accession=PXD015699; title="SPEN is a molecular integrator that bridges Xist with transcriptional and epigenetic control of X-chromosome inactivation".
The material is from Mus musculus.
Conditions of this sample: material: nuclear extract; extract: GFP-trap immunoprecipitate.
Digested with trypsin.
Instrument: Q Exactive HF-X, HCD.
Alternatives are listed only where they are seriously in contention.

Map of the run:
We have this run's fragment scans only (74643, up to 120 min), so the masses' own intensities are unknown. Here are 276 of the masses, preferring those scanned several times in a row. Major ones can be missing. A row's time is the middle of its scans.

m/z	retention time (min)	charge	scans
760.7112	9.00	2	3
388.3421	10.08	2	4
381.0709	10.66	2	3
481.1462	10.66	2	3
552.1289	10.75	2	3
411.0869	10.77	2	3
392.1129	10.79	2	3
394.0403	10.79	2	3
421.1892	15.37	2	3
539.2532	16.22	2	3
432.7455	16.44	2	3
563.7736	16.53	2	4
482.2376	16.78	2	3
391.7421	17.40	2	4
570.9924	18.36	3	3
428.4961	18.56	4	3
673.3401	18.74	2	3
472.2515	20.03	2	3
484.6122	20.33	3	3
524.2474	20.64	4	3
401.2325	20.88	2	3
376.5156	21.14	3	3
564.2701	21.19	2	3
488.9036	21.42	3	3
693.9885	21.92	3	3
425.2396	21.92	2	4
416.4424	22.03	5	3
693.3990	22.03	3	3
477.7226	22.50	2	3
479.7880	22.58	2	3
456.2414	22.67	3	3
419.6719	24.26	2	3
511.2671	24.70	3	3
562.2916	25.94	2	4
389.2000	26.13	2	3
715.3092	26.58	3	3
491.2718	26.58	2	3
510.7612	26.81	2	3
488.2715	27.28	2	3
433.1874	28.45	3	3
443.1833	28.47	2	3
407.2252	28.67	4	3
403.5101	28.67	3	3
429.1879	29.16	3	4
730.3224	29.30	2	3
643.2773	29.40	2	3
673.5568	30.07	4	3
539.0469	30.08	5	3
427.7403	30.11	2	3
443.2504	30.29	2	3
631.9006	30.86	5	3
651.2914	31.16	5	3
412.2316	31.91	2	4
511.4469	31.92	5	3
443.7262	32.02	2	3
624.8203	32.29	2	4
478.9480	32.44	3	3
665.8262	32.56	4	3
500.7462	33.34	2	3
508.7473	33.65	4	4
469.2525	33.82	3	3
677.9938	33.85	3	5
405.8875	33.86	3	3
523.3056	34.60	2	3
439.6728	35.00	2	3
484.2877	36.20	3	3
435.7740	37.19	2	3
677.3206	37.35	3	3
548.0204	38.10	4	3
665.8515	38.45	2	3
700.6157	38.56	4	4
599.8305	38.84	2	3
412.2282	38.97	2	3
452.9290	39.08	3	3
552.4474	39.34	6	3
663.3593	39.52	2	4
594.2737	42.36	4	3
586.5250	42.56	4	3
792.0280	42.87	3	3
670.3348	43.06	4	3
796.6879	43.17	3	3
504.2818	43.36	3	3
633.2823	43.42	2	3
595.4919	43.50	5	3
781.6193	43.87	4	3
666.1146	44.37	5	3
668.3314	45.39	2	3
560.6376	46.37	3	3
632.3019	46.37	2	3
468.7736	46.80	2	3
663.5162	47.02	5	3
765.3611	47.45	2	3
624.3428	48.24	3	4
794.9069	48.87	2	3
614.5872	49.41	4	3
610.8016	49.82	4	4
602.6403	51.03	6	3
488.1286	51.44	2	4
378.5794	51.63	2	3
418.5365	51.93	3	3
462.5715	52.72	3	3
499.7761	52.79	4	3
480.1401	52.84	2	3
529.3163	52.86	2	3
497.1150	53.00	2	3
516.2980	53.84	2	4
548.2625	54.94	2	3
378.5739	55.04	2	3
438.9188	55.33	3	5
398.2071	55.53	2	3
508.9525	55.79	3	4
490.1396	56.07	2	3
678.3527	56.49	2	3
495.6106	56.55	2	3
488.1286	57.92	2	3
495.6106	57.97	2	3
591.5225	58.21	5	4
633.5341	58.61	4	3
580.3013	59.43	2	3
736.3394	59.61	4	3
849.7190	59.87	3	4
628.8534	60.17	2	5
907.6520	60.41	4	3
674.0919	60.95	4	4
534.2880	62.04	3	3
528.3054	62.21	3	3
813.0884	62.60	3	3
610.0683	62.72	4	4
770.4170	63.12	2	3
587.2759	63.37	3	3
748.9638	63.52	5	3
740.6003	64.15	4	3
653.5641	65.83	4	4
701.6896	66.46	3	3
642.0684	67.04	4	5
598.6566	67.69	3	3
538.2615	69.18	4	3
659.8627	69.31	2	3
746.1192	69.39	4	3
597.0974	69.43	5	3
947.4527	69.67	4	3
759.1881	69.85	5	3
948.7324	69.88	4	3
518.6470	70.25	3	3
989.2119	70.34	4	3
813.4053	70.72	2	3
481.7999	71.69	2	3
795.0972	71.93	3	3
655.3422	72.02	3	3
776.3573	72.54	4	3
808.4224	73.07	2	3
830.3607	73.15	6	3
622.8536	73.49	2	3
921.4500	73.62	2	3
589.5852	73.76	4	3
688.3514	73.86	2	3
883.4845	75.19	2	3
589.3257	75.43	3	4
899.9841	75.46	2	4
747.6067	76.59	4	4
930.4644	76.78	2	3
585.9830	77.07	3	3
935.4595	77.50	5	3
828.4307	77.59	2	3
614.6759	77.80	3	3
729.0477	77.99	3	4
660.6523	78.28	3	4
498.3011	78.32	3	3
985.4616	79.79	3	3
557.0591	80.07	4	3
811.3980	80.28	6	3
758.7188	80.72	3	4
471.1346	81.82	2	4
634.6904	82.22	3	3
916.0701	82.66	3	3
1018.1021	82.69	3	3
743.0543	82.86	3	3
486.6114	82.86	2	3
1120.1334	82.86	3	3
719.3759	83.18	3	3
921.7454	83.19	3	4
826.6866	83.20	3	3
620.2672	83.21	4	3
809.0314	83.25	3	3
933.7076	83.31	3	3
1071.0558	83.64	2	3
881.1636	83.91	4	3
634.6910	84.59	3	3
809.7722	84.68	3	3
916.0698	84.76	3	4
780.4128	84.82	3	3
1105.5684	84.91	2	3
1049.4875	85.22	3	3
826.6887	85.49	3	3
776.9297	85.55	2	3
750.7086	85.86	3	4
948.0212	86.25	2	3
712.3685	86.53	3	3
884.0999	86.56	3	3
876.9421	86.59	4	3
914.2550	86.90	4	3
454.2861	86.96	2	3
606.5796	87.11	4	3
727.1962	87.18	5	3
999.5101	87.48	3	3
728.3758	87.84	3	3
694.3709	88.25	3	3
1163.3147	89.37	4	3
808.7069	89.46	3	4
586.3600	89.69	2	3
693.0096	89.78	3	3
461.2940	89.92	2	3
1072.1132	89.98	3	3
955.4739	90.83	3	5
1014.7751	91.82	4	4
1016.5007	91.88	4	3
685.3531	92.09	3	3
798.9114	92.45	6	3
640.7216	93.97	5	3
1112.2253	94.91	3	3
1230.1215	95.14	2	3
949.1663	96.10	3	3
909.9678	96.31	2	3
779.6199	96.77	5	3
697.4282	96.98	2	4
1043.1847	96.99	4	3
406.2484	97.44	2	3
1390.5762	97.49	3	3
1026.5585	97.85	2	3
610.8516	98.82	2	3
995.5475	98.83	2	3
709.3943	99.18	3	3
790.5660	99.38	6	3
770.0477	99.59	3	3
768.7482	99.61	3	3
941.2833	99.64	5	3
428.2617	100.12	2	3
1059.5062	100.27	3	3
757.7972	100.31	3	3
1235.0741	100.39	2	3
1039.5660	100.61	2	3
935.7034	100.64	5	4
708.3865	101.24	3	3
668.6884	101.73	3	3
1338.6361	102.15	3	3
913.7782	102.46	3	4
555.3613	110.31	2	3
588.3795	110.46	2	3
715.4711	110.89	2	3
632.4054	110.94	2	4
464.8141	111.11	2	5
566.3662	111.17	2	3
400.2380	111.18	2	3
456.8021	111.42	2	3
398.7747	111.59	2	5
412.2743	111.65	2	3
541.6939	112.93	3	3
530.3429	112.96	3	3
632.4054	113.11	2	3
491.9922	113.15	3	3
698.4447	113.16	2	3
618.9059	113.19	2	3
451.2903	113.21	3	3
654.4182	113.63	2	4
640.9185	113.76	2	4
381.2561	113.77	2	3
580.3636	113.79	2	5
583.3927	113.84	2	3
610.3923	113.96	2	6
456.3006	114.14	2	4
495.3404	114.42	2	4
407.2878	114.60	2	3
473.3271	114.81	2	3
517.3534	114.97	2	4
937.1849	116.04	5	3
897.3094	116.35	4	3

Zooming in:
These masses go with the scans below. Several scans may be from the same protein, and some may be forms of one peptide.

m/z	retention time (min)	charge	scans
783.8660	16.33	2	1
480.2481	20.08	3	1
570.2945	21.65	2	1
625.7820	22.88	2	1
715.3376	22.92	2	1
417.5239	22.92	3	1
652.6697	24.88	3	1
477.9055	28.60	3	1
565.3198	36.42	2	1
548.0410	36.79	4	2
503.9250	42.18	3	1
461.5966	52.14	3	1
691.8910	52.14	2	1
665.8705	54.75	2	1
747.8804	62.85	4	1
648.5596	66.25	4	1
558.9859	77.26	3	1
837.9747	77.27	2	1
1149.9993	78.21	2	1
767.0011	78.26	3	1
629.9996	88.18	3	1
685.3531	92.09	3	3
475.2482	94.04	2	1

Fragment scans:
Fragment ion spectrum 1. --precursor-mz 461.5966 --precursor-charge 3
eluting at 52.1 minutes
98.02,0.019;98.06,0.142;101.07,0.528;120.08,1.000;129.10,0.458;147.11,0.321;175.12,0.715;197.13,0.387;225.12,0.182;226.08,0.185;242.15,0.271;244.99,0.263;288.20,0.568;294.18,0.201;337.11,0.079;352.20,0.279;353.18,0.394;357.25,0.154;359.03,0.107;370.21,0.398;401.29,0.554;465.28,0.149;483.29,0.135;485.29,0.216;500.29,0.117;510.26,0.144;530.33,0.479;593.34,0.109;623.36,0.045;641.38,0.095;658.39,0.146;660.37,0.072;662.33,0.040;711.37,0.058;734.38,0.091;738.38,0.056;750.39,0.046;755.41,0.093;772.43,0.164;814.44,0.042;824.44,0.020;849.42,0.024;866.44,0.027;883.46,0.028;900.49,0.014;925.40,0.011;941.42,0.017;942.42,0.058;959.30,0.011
Peak assignments: 175.12 y1, 288.20 y2, 401.29 y3, 101.07 a1, 530.33 y4, 370.21 b3, 353.18 b3-NH3, 352.20 b3-H2O, 242.15 b2, 225.12 b2-NH3, 772.43 y6, 465.28 b4-H2O, 658.39 y5, 483.29 b4, 593.34 b5-H2O, 755.41 y6-NH3, 883.46 y7-NH3, 900.49 y7
Putative peptide: QLQLQNQEILR
Estimated probability: 99%
Protein: Sickle tail protein (Skt, A2AQ25)

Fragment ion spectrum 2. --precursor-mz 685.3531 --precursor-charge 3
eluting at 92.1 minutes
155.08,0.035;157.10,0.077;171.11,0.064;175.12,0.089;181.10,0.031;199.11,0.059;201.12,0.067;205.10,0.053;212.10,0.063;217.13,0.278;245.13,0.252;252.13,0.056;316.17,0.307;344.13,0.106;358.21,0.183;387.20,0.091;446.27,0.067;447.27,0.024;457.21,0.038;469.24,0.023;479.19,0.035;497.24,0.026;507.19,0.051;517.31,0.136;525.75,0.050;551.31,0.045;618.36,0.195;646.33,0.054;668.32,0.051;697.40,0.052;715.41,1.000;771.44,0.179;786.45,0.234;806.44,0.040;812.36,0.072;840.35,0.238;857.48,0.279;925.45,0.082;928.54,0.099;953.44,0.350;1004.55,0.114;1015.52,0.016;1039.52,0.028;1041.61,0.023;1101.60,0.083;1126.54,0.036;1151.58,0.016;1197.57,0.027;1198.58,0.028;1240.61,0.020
Peak assignments: 715.41 y7, 953.44 b8, 316.17 y3-NH3, 857.48 y9, 217.13 internal PF-CO, 245.13 internal PF, 840.35 b7, 786.45 y8, 618.36 y6, 358.21 y7(2+), 517.31 y5, 1004.55 y10, 344.13 internal PMD, 387.20 internal PFAA, 175.12 y1, 1101.60 y11, 925.45 a8, 812.36 a7, 446.27 y4, 171.11 internal GI, 199.11 internal PT, 697.40 y7-H2O, 507.19 internal PMDY, 551.31 y11(2+), 457.21 b4, 181.10 internal PT-H2O, 1197.57 b10, 497.24 internal YYGI
Putative peptide: LPMDYYGIPFAAPTALASR
Estimated probability: 99%
Protein: Ubiquitin-associated protein 2 (Ubap2, Q91VX2)

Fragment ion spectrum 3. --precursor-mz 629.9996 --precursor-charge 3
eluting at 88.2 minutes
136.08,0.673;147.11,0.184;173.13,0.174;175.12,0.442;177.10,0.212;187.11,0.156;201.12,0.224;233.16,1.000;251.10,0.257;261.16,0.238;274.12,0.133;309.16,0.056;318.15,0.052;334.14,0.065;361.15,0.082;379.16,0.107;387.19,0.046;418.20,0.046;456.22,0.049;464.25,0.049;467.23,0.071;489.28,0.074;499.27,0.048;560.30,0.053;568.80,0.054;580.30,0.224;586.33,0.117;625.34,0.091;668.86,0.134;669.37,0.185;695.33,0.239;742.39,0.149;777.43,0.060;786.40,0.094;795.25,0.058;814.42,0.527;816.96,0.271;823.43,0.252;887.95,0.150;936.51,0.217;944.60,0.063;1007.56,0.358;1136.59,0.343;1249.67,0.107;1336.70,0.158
Peak assignments: 233.16 a2, 136.08 Imm-Y, 814.42 y14(2+), 175.12 y1, 1007.56 y8, 1136.59 y9, 823.43 y6, 695.33 y5, 261.16 b2, 580.30 y4, 201.12 internal SL, 936.51 y7, 173.13 internal SL-CO, 1336.70 y11, 887.95 y15(2+), 742.39 y12(2+), 668.86 y11(2+), 379.16 internal GSFS, 1249.67 y10, 625.34 y10(2+), 467.23 y3, 568.80 y9(2+)
Putative peptide: LFGSFSLEALKDLYER
Estimated probability: 99%
Protein: NEDD4-binding protein 2-like 2 (N4bp2, F8VQG7)

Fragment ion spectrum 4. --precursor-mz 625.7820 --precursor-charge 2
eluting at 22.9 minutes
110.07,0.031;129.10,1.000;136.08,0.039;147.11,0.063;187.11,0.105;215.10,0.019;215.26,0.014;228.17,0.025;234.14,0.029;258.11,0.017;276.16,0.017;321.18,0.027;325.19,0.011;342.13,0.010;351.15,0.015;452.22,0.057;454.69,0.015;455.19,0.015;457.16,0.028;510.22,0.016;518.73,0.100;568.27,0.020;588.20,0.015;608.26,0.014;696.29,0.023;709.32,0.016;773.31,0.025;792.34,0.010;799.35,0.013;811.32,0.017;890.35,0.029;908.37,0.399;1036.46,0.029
Peak assignments: 129.10 y1-H2O, 908.37 y8, 187.11 a2, 518.73 y9(2+), 147.11 y1, 452.22 y4, 234.14 y2, 1036.46 y9, 890.35 y8-H2O, 457.16 internal PDED, 321.18 y3, 228.17 internal VK, 696.29 y6, 568.27 y10(2+), 215.10 b2, 811.32 y7, 510.22 y9-NH3(2+), 588.20 internal PDEDM, 454.69 y8(2+), 455.19 y8(2+)+i, 799.35 b7, 325.19 b3-H2O
Putative peptide: DVKPDEDMSSK
Estimated probability: 99%
Protein: Sickle tail protein (Skt, A2AQ25)

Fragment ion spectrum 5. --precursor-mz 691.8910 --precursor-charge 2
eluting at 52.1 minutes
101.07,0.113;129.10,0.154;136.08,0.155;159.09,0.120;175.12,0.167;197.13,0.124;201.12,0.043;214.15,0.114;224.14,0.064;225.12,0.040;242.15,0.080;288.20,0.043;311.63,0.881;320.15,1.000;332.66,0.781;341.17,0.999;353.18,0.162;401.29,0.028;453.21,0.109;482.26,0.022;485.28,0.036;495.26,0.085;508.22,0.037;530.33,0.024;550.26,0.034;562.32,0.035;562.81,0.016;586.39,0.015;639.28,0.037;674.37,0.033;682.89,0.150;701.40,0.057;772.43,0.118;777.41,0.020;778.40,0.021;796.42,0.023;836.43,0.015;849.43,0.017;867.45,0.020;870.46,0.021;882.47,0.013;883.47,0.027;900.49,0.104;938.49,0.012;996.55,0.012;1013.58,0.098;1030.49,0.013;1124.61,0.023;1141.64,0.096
The same neutral mass as scan 1, in a different charge state and at about the same time. Recurring here: scan 1's b2, y1, y2, y3, y4, y6 and y7.
Peak assignments: 175.12 y1, 353.18 b3-NH3, 682.89 precursor-H2O(2+), 772.43 y6, 214.15 a2, 101.07 a1, 900.49 y7, 1013.58 y8, 1141.64 y9, 242.15 b2, 224.14 b2-H2O, 288.20 y2, 225.12 b2-NH3, 562.32 y9-H2O(2+), 401.29 y3, 883.47 y7-NH3, 530.33 y4, 1124.61 y9-NH3, 562.81 y9-NH3(2+), 836.43 b7-NH3, 996.55 y8-NH3
Putative peptide: QLQLQNQEILR
Estimated probability: 99%
Protein: Sickle tail protein (Skt, A2AQ25)

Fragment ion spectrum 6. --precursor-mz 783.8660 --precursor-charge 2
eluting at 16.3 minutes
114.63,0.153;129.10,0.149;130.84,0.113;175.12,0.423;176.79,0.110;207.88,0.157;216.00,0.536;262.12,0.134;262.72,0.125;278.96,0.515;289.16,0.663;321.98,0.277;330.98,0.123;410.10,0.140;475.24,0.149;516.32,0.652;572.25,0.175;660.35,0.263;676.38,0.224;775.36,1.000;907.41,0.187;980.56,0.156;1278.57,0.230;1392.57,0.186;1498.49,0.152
Peak assignments: 775.36 precursor-NH3(2+), 289.16 y2, 175.12 y1, 660.35 y5, 1278.57 b11, 475.24 b4, 262.12 b2
Putative peptide: NFGRESSENKENR
Estimated probability: 90%
Protein: Ubiquitin-associated protein 2 (Ubap2, Q91VX2)

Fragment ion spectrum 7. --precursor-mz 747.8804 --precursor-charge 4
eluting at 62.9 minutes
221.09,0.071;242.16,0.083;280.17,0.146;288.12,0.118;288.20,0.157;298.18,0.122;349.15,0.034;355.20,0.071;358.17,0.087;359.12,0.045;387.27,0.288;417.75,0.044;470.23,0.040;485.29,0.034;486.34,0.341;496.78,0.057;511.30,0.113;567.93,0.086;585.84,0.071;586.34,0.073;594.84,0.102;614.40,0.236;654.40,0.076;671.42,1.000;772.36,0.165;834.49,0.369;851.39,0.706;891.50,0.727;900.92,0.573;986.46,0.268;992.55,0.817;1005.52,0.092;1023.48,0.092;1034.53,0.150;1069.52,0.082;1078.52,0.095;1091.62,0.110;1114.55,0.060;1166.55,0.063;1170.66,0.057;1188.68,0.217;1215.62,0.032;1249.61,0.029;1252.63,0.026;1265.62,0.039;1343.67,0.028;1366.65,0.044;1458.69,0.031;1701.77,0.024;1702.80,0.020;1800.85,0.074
Peak assignments: 671.42 y6, 992.55 y9, 891.50 y8, 851.39 b15(2+), 900.92 b16(2+), 834.49 y7, 486.34 y4, 387.27 y3, 986.46 b9, 614.40 y5, 1188.68 y11, 772.36 b7, 288.20 y2, 280.17 internal PVT-H2O, 298.18 internal PVT, 288.12 b3, 1091.62 y10, 594.84 y11(2+), 567.93 b15(3+), 654.40 y6-NH3, 1800.85 b16, 221.09 internal GY, 355.20 internal PVTG, 585.84 y11-H2O(2+), 1114.55 b10, 496.78 y9(2+), 1170.66 y11-H2O, 359.12 internal DQD, 417.75 y7(2+), 349.15 internal YGQ, 1458.69 b13, 1343.67 b12, 1701.77 b15
Putative peptide: SAEFSIHDVKTQDQDVPVTGYGQVVLR
Estimated probability: 99%
Protein: Sickle tail protein (Skt, A2AQ25)

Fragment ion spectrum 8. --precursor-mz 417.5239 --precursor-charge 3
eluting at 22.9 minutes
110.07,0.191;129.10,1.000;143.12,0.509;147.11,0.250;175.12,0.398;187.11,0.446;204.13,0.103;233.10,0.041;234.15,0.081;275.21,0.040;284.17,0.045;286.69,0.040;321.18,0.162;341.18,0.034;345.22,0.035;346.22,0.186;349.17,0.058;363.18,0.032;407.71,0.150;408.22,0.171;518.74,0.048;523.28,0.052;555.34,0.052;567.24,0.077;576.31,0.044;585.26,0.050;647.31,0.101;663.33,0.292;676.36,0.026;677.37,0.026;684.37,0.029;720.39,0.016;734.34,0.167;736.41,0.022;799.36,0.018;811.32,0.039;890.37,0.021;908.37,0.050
Same neutral mass as scan 4, in a different charge state and at about the same time. Shared peaks include that scan's b7, y1, y2, y3, y7, y8 and y9(2+).
Peak assignments: 129.10 y1-H2O, 187.11 a2, 147.11 y1, 321.18 y3, 234.15 y2, 567.24 y5, 908.37 y8, 518.74 y9(2+), 811.32 y7, 341.18 internal KPD, 890.37 y8-H2O, 799.36 b7
Putative peptide: DVKPDEDMSSK
Estimated probability: 99%
Protein: Sickle tail protein (Skt, A2AQ25)

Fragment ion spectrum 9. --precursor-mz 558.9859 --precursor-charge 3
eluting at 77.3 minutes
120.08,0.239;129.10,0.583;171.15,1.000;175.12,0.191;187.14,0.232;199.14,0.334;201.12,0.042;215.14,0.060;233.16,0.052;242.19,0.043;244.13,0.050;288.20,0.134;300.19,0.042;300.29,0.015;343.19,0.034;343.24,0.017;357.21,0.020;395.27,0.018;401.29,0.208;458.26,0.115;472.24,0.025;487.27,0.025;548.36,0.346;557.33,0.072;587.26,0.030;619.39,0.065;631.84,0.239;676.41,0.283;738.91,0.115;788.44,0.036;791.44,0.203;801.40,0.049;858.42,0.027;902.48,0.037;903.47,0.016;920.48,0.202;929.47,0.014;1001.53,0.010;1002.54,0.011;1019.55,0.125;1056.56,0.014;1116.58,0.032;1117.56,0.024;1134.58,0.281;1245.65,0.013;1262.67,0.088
Peak assignments: 171.15 a2, 548.36 y4, 199.14 b2, 676.41 y6, 1134.58 y10, 631.84 y11(2+), 120.08 Imm-F, 187.14 internal TL-CO, 401.29 y3, 791.44 y7, 920.48 y8, 175.12 y1, 288.20 y2, 1019.55 y9, 458.26 internal TLKD, 738.91 y13(2+), 1262.67 y11, 619.39 y5, 215.14 internal TL, 244.13 internal KD, 242.19 internal LK, 201.12 internal VT, 300.19 b3, 902.48 y8-H2O, 788.44 y14(2+), 343.19 internal KDV, 472.24 internal KDVE, 1117.56 y10-NH3, 357.21 internal LKD, 395.27 b4-H2O, 343.24 internal TLK, 1056.56 b10, 1245.65 y11-NH3
Putative peptide: VVTLKDVEDGAFLLR
Estimated probability: 99%
Protein: Sickle tail protein (Skt, A2AQ25)

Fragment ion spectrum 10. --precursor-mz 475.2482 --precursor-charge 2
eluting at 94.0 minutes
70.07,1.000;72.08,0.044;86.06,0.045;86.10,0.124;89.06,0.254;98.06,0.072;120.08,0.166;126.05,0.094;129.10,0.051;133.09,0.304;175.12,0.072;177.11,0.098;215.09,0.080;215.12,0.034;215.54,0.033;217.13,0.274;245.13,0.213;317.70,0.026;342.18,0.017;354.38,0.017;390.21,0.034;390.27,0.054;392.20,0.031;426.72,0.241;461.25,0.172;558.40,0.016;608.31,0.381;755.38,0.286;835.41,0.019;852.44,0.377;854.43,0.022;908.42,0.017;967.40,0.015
Peak assignments: 70.07 Imm-P, 608.31 y5, 852.44 y7, 755.38 y6, 217.13 internal PF-CO, 426.72 y7(2+), 245.13 internal PF, 461.25 y4, 120.08 Imm-F, 175.12 y1, 390.21 y3, 392.20 internal PFF, 835.41 y7-NH3, 342.18 b3
Putative peptide: PPFFAQSR
Estimated probability: 99%
Protein: Programmed cell death protein 7 (Pdcd7, Q9WTY1)

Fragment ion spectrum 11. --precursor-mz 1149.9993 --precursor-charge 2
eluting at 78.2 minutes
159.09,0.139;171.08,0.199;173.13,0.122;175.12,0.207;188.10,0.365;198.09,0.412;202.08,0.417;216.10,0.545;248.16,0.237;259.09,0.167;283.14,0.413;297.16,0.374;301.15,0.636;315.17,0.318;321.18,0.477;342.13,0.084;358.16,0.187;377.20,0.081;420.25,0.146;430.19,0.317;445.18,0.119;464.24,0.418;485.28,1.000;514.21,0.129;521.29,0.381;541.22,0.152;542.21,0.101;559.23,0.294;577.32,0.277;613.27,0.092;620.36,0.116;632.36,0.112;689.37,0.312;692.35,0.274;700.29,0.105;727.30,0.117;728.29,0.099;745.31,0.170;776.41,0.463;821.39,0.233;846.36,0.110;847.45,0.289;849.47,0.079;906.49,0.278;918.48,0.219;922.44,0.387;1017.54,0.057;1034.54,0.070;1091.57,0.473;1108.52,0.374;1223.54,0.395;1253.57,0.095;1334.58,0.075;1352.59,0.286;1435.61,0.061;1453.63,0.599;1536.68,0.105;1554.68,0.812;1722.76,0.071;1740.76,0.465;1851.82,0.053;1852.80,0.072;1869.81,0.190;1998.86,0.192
Peak assignments: 1554.68 y13, 301.15 b3, 1453.63 y12, 1740.76 y14, 464.24 y4, 202.08 b2, 283.14 b3-H2O, 1223.54 y10, 922.44 y8, 1108.52 y9, 430.19 b4, 559.23 b5, 1352.59 y11, 577.32 y5, 692.35 y6, 248.16 y2, 821.39 y7, 1998.86 y16, 1869.81 y15, 358.16 internal VEE, 745.31 b6, 259.09 internal EE, 541.22 b5-H2O, 159.09 Imm-W, 727.30 b6-H2O, 846.36 b7, 1536.68 y13-H2O, 542.21 b5-NH3, 728.29 b6-NH3, 377.20 y3, 1334.58 y11-H2O, 1722.76 y14-H2O
Putative peptide: NSVEEWTTEDWTEDLSETK
Estimated probability: 99%
Protein: Ubiquitin-associated protein 2 (Ubap2, Q91VX2)

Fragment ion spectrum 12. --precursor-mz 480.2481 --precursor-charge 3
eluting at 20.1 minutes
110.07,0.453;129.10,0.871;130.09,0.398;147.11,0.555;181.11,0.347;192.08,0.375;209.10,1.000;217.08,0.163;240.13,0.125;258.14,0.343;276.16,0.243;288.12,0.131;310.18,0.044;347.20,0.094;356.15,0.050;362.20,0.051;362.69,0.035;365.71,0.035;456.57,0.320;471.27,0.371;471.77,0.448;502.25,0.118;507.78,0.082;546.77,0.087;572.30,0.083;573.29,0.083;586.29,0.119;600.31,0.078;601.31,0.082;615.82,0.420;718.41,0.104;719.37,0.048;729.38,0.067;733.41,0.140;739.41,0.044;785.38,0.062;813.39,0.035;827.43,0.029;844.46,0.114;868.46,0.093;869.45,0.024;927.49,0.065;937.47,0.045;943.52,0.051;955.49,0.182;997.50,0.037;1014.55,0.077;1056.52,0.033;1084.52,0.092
Peak assignments: 209.10 b2, 129.10 y1-H2O, 147.11 y1, 110.07 Imm-H, 615.82 y11(2+), 130.09 y1-NH3, 181.11 a2, 258.14 y2-H2O, 456.57 y12(3+), 276.16 y2, 217.08 internal SE, 288.12 internal SEA, 502.25 y4, 844.46 y7, 573.29 b11-H2O(2+), 572.30 y10(2+), 507.78 y9(2+), 1014.55 y9, 943.52 y8, 356.15 internal PEE, 739.41 y6-H2O, 827.43 y7-NH3
Putative peptide: AHSEAVSRVPEEK
Estimated probability: 99%
Protein: RIKEN cDNA 2900026A02 gene (2900026A02Rik, A0A1B0GR85)

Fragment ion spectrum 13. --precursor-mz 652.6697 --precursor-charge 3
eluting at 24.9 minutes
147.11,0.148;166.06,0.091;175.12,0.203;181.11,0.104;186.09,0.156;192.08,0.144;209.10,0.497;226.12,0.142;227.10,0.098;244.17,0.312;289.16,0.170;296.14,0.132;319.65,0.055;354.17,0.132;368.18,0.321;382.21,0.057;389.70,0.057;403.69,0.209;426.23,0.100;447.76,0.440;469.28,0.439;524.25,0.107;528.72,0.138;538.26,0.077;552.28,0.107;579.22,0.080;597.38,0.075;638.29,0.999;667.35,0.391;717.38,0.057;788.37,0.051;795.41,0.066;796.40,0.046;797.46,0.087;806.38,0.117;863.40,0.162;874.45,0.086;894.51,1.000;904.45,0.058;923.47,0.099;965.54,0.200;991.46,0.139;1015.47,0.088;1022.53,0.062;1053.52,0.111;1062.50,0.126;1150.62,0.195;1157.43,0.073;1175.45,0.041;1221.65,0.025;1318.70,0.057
Peak assignments: 894.51 y8, 638.29 b6, 209.10 b2, 447.76 y8(2+), 469.28 y4, 368.18 b7(2+), 244.17 y2, 403.69 b8(2+), 965.54 y9, 1150.62 y11, 863.40 b9, 186.09 internal GQ, 147.11 y1, 226.12 internal PQ, 991.46 b10, 296.14 b3, 1062.50 b11, 806.38 b8, 524.25 b5, 181.11 a2, 426.23 internal PEAK, 227.10 internal PE, 797.46 y7, 874.45 y17(2+), 597.38 y5, 1318.70 y13, 319.65 b6(2+), 788.37 b8-H2O
Putative peptide: AHSVENPAGQAPEAKPQPK
Estimated probability: 99%
Protein: RIKEN cDNA 2900026A02 gene (2900026A02Rik, A0A1B0GR85)
Another precursor seems to contribute: GPQVQQPPPSNR, charge 2, m/z 652.84; its peaks: 175.12 y1, 289.16 y2, 382.21 b4, 667.35 y6, 795.41 y7, 923.47 y8

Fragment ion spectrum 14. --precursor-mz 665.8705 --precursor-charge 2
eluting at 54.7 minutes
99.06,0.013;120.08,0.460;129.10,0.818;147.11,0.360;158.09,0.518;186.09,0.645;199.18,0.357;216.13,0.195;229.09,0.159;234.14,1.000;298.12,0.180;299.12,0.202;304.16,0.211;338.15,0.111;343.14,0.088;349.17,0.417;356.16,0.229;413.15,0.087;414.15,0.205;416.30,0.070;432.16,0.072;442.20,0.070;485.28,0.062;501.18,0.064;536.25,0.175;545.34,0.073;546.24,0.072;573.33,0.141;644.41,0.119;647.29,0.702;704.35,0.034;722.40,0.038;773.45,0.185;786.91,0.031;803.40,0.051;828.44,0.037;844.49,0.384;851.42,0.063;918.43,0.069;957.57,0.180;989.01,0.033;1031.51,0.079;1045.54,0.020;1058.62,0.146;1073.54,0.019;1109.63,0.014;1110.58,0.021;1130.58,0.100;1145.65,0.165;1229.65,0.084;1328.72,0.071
Peak assignments: -
Putative peptide: no reliable match

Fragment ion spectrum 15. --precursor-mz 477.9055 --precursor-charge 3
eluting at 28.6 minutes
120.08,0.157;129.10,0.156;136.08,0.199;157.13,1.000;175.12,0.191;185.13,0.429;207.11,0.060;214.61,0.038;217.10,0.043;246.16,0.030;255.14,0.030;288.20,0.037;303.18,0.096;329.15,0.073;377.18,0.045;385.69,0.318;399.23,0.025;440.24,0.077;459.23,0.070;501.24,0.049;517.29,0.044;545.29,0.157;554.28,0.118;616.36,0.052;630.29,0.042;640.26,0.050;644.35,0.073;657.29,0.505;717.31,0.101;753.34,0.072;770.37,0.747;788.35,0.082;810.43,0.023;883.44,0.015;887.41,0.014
Peak assignments: 175.12 y1, 545.29 b5, 717.31 y6, 788.35 y7, 644.35 b6, 616.36 a6, 501.24 y4, 517.29 a5, 630.29 y5, 255.14 y2-NH3
Putative peptide: RGSLMVASEDNPR
Estimated probability: 90%
Protein: RIKEN cDNA 2900026A02 gene (2900026A02Rik, A0A1B0GR85)

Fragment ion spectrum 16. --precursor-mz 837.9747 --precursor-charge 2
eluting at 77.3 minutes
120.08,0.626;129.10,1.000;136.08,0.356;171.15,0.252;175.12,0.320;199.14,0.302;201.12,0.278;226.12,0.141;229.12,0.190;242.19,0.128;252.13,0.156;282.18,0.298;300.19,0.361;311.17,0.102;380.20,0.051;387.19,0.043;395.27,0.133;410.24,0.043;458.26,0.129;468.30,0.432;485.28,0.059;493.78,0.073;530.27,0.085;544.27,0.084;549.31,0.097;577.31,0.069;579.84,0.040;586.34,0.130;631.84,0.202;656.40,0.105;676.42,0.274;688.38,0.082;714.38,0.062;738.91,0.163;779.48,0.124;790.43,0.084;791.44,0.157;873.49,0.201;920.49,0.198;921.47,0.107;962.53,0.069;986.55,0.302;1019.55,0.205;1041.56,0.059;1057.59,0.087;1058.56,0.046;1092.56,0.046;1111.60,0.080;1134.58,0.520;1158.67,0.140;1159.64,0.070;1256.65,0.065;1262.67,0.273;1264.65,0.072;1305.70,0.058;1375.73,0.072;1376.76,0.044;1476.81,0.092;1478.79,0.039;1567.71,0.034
The same neutral mass as scan 9, in a different charge state and at about the same time. Shared peaks include scan 9's y6, y7, y8, y9, y10, y11, y11(2+) and y13(2+).
Peak assignments: 120.08 Imm-F, 1134.58 y10, 300.19 b3, 175.12 y1, 199.14 b2, 282.18 b3-H2O, 201.12 internal VT, 676.42 y6, 1262.67 y11, 171.15 a2, 1019.55 y9, 631.84 y11(2+), 920.49 y8, 229.12 internal VE, 738.91 y13(2+), 791.44 y7, 395.27 b4-H2O, 458.26 internal TLKD, 242.19 internal LK, 656.40 b6, 1476.81 y13, 688.38 y12(2+), 1256.65 b12-H2O
Putative peptide: VVTLKDVEDGAFLLR
Estimated probability: 99%
Protein: Sickle tail protein (Skt, A2AQ25)

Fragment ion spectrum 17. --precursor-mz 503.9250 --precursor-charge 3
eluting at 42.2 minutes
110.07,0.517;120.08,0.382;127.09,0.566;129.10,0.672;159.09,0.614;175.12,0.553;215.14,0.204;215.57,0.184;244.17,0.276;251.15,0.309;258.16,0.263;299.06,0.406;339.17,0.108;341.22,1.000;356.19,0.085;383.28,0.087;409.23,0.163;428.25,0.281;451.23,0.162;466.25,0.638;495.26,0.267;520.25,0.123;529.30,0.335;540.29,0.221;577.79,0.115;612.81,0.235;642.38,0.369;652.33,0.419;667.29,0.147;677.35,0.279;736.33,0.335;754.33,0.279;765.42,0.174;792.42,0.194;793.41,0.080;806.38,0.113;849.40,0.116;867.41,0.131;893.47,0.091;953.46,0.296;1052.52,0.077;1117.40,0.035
Peak assignments: 159.09 Imm-W, 175.12 y1, 110.07 Imm-H, 120.08 Imm-F, 953.46 y7, 677.35 y5, 258.16 a2, 612.81 y10(2+), 540.29 y4, 806.38 y6, 339.17 y5(2+), 1052.52 y8
Putative peptide: VWATVFEHHVER
Estimated probability: 99%
Protein: RIKEN cDNA 2900026A02 gene (2900026A02Rik, A0A1B0GR85)
Another precursor seems to contribute: HLAESESLLTSPPK, charge 3, m/z 503.60; its peaks: 244.17 y2, 251.15 b2, 341.22 y3, 428.25 y4, 451.23 b4, 529.30 y5, 642.38 y6, 754.33 b7, 867.41 b8

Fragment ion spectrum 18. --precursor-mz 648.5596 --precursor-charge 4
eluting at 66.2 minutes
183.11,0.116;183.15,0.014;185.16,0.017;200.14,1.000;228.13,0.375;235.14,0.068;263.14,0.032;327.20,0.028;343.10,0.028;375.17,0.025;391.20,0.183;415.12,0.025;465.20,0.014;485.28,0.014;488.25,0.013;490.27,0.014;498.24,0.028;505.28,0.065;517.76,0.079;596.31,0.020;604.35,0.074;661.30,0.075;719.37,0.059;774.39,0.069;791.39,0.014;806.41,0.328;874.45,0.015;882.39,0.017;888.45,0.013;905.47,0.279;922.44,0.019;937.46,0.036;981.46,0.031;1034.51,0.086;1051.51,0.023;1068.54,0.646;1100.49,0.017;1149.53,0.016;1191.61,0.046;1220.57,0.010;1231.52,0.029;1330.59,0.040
Peak assignments: 200.14 a2, 228.13 b2, 1034.51 y8, 517.76 y8(2+), 661.30 y5, 774.39 y6, 937.46 y7, 498.24 y4, 327.20 b3, 1149.53 y9, 1220.57 y10
Putative peptide: NLVMFRNEGFYADPYLYHEGR
Estimated probability: 90%
Protein: Sickle tail protein (Skt, A2AQ25)
Another precursor seems to contribute: NIYVSDVLNMK, charge 2, m/z 648.34; its peaks: 391.20 b3, 490.27 b4, 505.28 y4, 604.35 y5, 719.37 y6, 791.39 b7, 806.41 y7, 905.47 y8, 1068.54 y9

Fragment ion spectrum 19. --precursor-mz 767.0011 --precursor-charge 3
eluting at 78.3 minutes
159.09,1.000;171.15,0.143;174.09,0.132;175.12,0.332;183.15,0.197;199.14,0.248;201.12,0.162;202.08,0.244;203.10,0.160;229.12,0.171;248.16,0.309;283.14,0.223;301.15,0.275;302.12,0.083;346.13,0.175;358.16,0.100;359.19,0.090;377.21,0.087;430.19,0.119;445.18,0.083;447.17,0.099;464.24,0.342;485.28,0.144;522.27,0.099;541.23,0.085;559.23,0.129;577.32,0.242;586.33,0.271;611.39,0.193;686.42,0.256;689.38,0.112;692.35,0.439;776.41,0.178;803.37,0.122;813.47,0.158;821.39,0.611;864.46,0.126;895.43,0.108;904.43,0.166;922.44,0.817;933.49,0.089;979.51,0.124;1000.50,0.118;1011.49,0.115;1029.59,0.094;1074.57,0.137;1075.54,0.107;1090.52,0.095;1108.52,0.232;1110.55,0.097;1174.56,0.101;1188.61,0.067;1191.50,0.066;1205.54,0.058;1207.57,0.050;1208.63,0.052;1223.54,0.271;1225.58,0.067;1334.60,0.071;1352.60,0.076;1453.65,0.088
Same neutral mass as scan 11, at another charge and at about the same time. Shared peaks include scan 11's y5, y6, y7, y8, y9, y10, y11 and y12.
Peak assignments: 159.09 Imm-W, 922.44 y8, 821.39 y7, 692.35 y6, 464.24 y4, 248.16 y2, 301.15 b3, 1223.54 y10, 202.08 b2, 577.32 y5, 1108.52 y9, 283.14 b3-H2O, 346.13 internal TED, 229.12 internal VE, 904.43 y8-H2O, 201.12 internal LS, 203.10 internal TT, 174.09 a2, 559.23 b5, 803.37 y7-H2O, 430.19 b4, 358.16 internal VEE, 447.17 internal TTED, 1090.52 y9-H2O, 359.19 y3-H2O, 1453.65 y12, 377.21 y3, 541.23 b5-H2O, 302.12 internal DW, 1352.60 y11, 1191.50 b10, 1205.54 y10-H2O
Putative peptide: NSVEEWTTEDWTEDLSETK
Estimated probability: 99%
Protein: Ubiquitin-associated protein 2 (Ubap2, Q91VX2)

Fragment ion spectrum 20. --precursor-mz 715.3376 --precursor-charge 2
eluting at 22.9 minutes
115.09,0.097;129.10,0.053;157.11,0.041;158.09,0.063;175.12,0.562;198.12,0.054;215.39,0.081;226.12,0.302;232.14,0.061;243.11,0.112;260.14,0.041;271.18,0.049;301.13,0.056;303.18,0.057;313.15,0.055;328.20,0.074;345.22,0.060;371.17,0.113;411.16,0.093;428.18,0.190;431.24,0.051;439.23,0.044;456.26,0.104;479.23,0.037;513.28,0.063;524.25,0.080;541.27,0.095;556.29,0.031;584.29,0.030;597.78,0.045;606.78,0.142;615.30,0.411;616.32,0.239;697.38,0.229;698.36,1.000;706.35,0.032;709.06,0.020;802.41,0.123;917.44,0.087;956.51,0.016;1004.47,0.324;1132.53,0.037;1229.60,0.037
Peak assignments: 698.36 y7-NH3, 175.12 y1, 615.30 y12(2+), 1004.47 y10, 226.12 internal PQ, 616.32 y6, 606.78 y12-NH3(2+), 802.41 y8, 917.44 y9, 158.09 y1-NH3, 232.14 y2, 303.18 y3, 313.15 internal PQS, 198.12 internal PQ-CO, 431.24 y4, 157.11 y1-H2O, 1229.60 y12, 1132.53 y11
Putative peptide: EAPQSDSVGQQAGR
Estimated probability: 99%
Protein: RIKEN cDNA 2900026A02 gene (2900026A02Rik, A0A1B0GR85)

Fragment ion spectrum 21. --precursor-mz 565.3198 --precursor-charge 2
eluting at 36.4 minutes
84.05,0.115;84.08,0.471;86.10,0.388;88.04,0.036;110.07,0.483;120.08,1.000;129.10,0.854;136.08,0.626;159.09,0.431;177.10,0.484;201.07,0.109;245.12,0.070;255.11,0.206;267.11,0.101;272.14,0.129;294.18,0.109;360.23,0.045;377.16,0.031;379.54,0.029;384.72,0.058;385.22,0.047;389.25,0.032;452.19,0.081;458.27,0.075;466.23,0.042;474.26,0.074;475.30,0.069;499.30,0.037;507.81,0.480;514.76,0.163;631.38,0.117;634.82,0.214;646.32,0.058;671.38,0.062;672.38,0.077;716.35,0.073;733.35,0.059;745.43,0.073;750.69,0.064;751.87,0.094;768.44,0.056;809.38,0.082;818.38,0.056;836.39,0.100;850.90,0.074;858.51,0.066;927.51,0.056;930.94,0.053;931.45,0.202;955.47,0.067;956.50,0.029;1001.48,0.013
Peak assignments: 507.81 y9(2+), 86.10 Imm-L/I, 255.11 b2-NH3, 272.14 b2, 672.38 b6, 458.27 y4, 745.43 y7, 245.12 y2-NH3, 858.51 y8, 385.22 b3, 499.30 y9-NH3(2+), 88.04 a1
Putative peptide: DRLSSLPVSR
Estimated probability: 90%
Protein: Sickle tail protein (Skt, A2AQ25)

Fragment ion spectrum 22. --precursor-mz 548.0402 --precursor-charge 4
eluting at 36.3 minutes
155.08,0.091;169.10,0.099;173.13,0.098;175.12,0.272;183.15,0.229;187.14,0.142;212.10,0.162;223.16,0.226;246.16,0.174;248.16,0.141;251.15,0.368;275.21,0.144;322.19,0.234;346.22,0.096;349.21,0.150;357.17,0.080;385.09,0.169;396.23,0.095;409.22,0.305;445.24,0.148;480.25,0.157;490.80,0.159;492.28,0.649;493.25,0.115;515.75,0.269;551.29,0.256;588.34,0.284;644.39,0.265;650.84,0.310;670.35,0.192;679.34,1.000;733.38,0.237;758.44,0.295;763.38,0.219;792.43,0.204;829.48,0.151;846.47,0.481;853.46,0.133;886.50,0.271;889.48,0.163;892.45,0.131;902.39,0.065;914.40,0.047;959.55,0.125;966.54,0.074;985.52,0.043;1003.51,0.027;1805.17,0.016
Peak assignments: 679.34 y7, 650.84 b13(2+), 409.22 b4, 551.29 y5, 322.19 b3, 792.43 y8, 889.48 y9, 480.25 y4, 349.21 y3, 445.24 y9(2+), 248.16 y2, 985.52 b10-H2O
Putative peptide: ALHSPGPSKQPAEPLGAAMTTK
Estimated probability: 90%
Protein: RIKEN cDNA 2900026A02 gene (2900026A02Rik, A0A1B0GR85)

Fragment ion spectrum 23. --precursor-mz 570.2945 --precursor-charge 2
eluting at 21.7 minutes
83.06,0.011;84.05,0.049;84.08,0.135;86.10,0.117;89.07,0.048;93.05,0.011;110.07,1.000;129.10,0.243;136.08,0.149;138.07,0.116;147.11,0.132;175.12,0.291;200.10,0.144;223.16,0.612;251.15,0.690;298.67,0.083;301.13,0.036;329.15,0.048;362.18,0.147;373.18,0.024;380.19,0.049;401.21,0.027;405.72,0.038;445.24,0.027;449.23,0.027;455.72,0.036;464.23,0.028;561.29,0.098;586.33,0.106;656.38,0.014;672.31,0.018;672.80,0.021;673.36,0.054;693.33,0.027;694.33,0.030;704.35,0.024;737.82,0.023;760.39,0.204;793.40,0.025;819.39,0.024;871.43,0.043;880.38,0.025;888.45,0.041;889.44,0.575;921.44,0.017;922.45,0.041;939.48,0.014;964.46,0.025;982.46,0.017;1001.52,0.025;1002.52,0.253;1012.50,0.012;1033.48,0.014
Peak assignments: 110.07 Imm-H, 251.15 b2, 223.16 a2, 889.44 y8, 175.12 y1, 1002.52 y9, 760.39 y7, 362.18 b3-H2O, 86.10 Imm-L/I, 586.33 y5, 561.29 precursor-H2O(2+), 673.36 y6, 380.19 b3, 84.05 Imm-E-H2O, 871.43 y8-H2O, 373.18 y3-NH3
Putative peptide: HLESSPVSQR
Estimated probability: 99%
Protein: RIKEN cDNA 2900026A02 gene (2900026A02Rik, A0A1B0GR85)

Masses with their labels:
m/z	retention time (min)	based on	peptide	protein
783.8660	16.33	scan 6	NFGRESSENKENR	Ubap2
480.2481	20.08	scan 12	AHSEAVSRVPEEK	RIKEN cDNA 2900026A02 gene (A0A1B0GR85)
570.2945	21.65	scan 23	HLESSPVSQR	RIKEN cDNA 2900026A02 gene (A0A1B0GR85)
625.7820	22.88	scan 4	DVKPDEDMSSK	Skt
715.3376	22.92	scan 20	EAPQSDSVGQQAGR	RIKEN cDNA 2900026A02 gene (A0A1B0GR85)
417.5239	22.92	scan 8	DVKPDEDMSSK	Skt
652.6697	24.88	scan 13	AHSVENPAGQAPEAKPQPK	RIKEN cDNA 2900026A02 gene (A0A1B0GR85)
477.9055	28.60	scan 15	RGSLMVASEDNPR	RIKEN cDNA 2900026A02 gene (A0A1B0GR85)
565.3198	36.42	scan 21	DRLSSLPVSR	Skt
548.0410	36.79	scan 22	ALHSPGPSKQPAEPLGAAMTTK	RIKEN cDNA 2900026A02 gene (A0A1B0GR85)
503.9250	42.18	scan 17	VWATVFEHHVER	RIKEN cDNA 2900026A02 gene (A0A1B0GR85)
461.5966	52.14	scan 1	QLQLQNQEILR	Skt
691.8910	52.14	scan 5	QLQLQNQEILR	Skt
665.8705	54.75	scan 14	not assigned	-
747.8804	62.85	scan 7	SAEFSIHDVKTQDQDVPVTGYGQVVLR	Skt
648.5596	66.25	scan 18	NLVMFRNEGFYADPYLYHEGR	Skt
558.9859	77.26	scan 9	VVTLKDVEDGAFLLR	Skt
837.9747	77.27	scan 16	VVTLKDVEDGAFLLR	Skt
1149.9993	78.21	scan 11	NSVEEWTTEDWTEDLSETK	Ubap2
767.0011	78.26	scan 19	NSVEEWTTEDWTEDLSETK	Ubap2
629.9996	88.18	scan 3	LFGSFSLEALKDLYER	N4bp2
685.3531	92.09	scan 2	LPMDYYGIPFAAPTALASR	Ubap2
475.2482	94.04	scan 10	PPFFAQSR	Pdcd7

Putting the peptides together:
- Scans 1, 4, 5, 7, 8, 9, 16, 18 and 21: 6 peptides of Sickle tail protein (Skt, A2AQ25). These scans cover residues 349-358, 372-403, 665-675, 745-759 and 1330-1356 of its 1946 residues.
- Scans 2, 6, 11 and 19: 3 peptides of Ubiquitin-associated protein 2 (Ubap2, Q91VX2). These scans cover residues 108-120, 253-271 and 849-867 of its 1132 residues.
- Scans 12, 13, 15, 17, 20, 22 and 23: 7 peptides of RIKEN cDNA 2900026A02 gene (2900026A02Rik, A0A1B0GR85). These scans cover residues 225-243, 610-621, 715-724, 739-751, 883-895, 1222-1235 and 1239-1260 of its 1767 residues.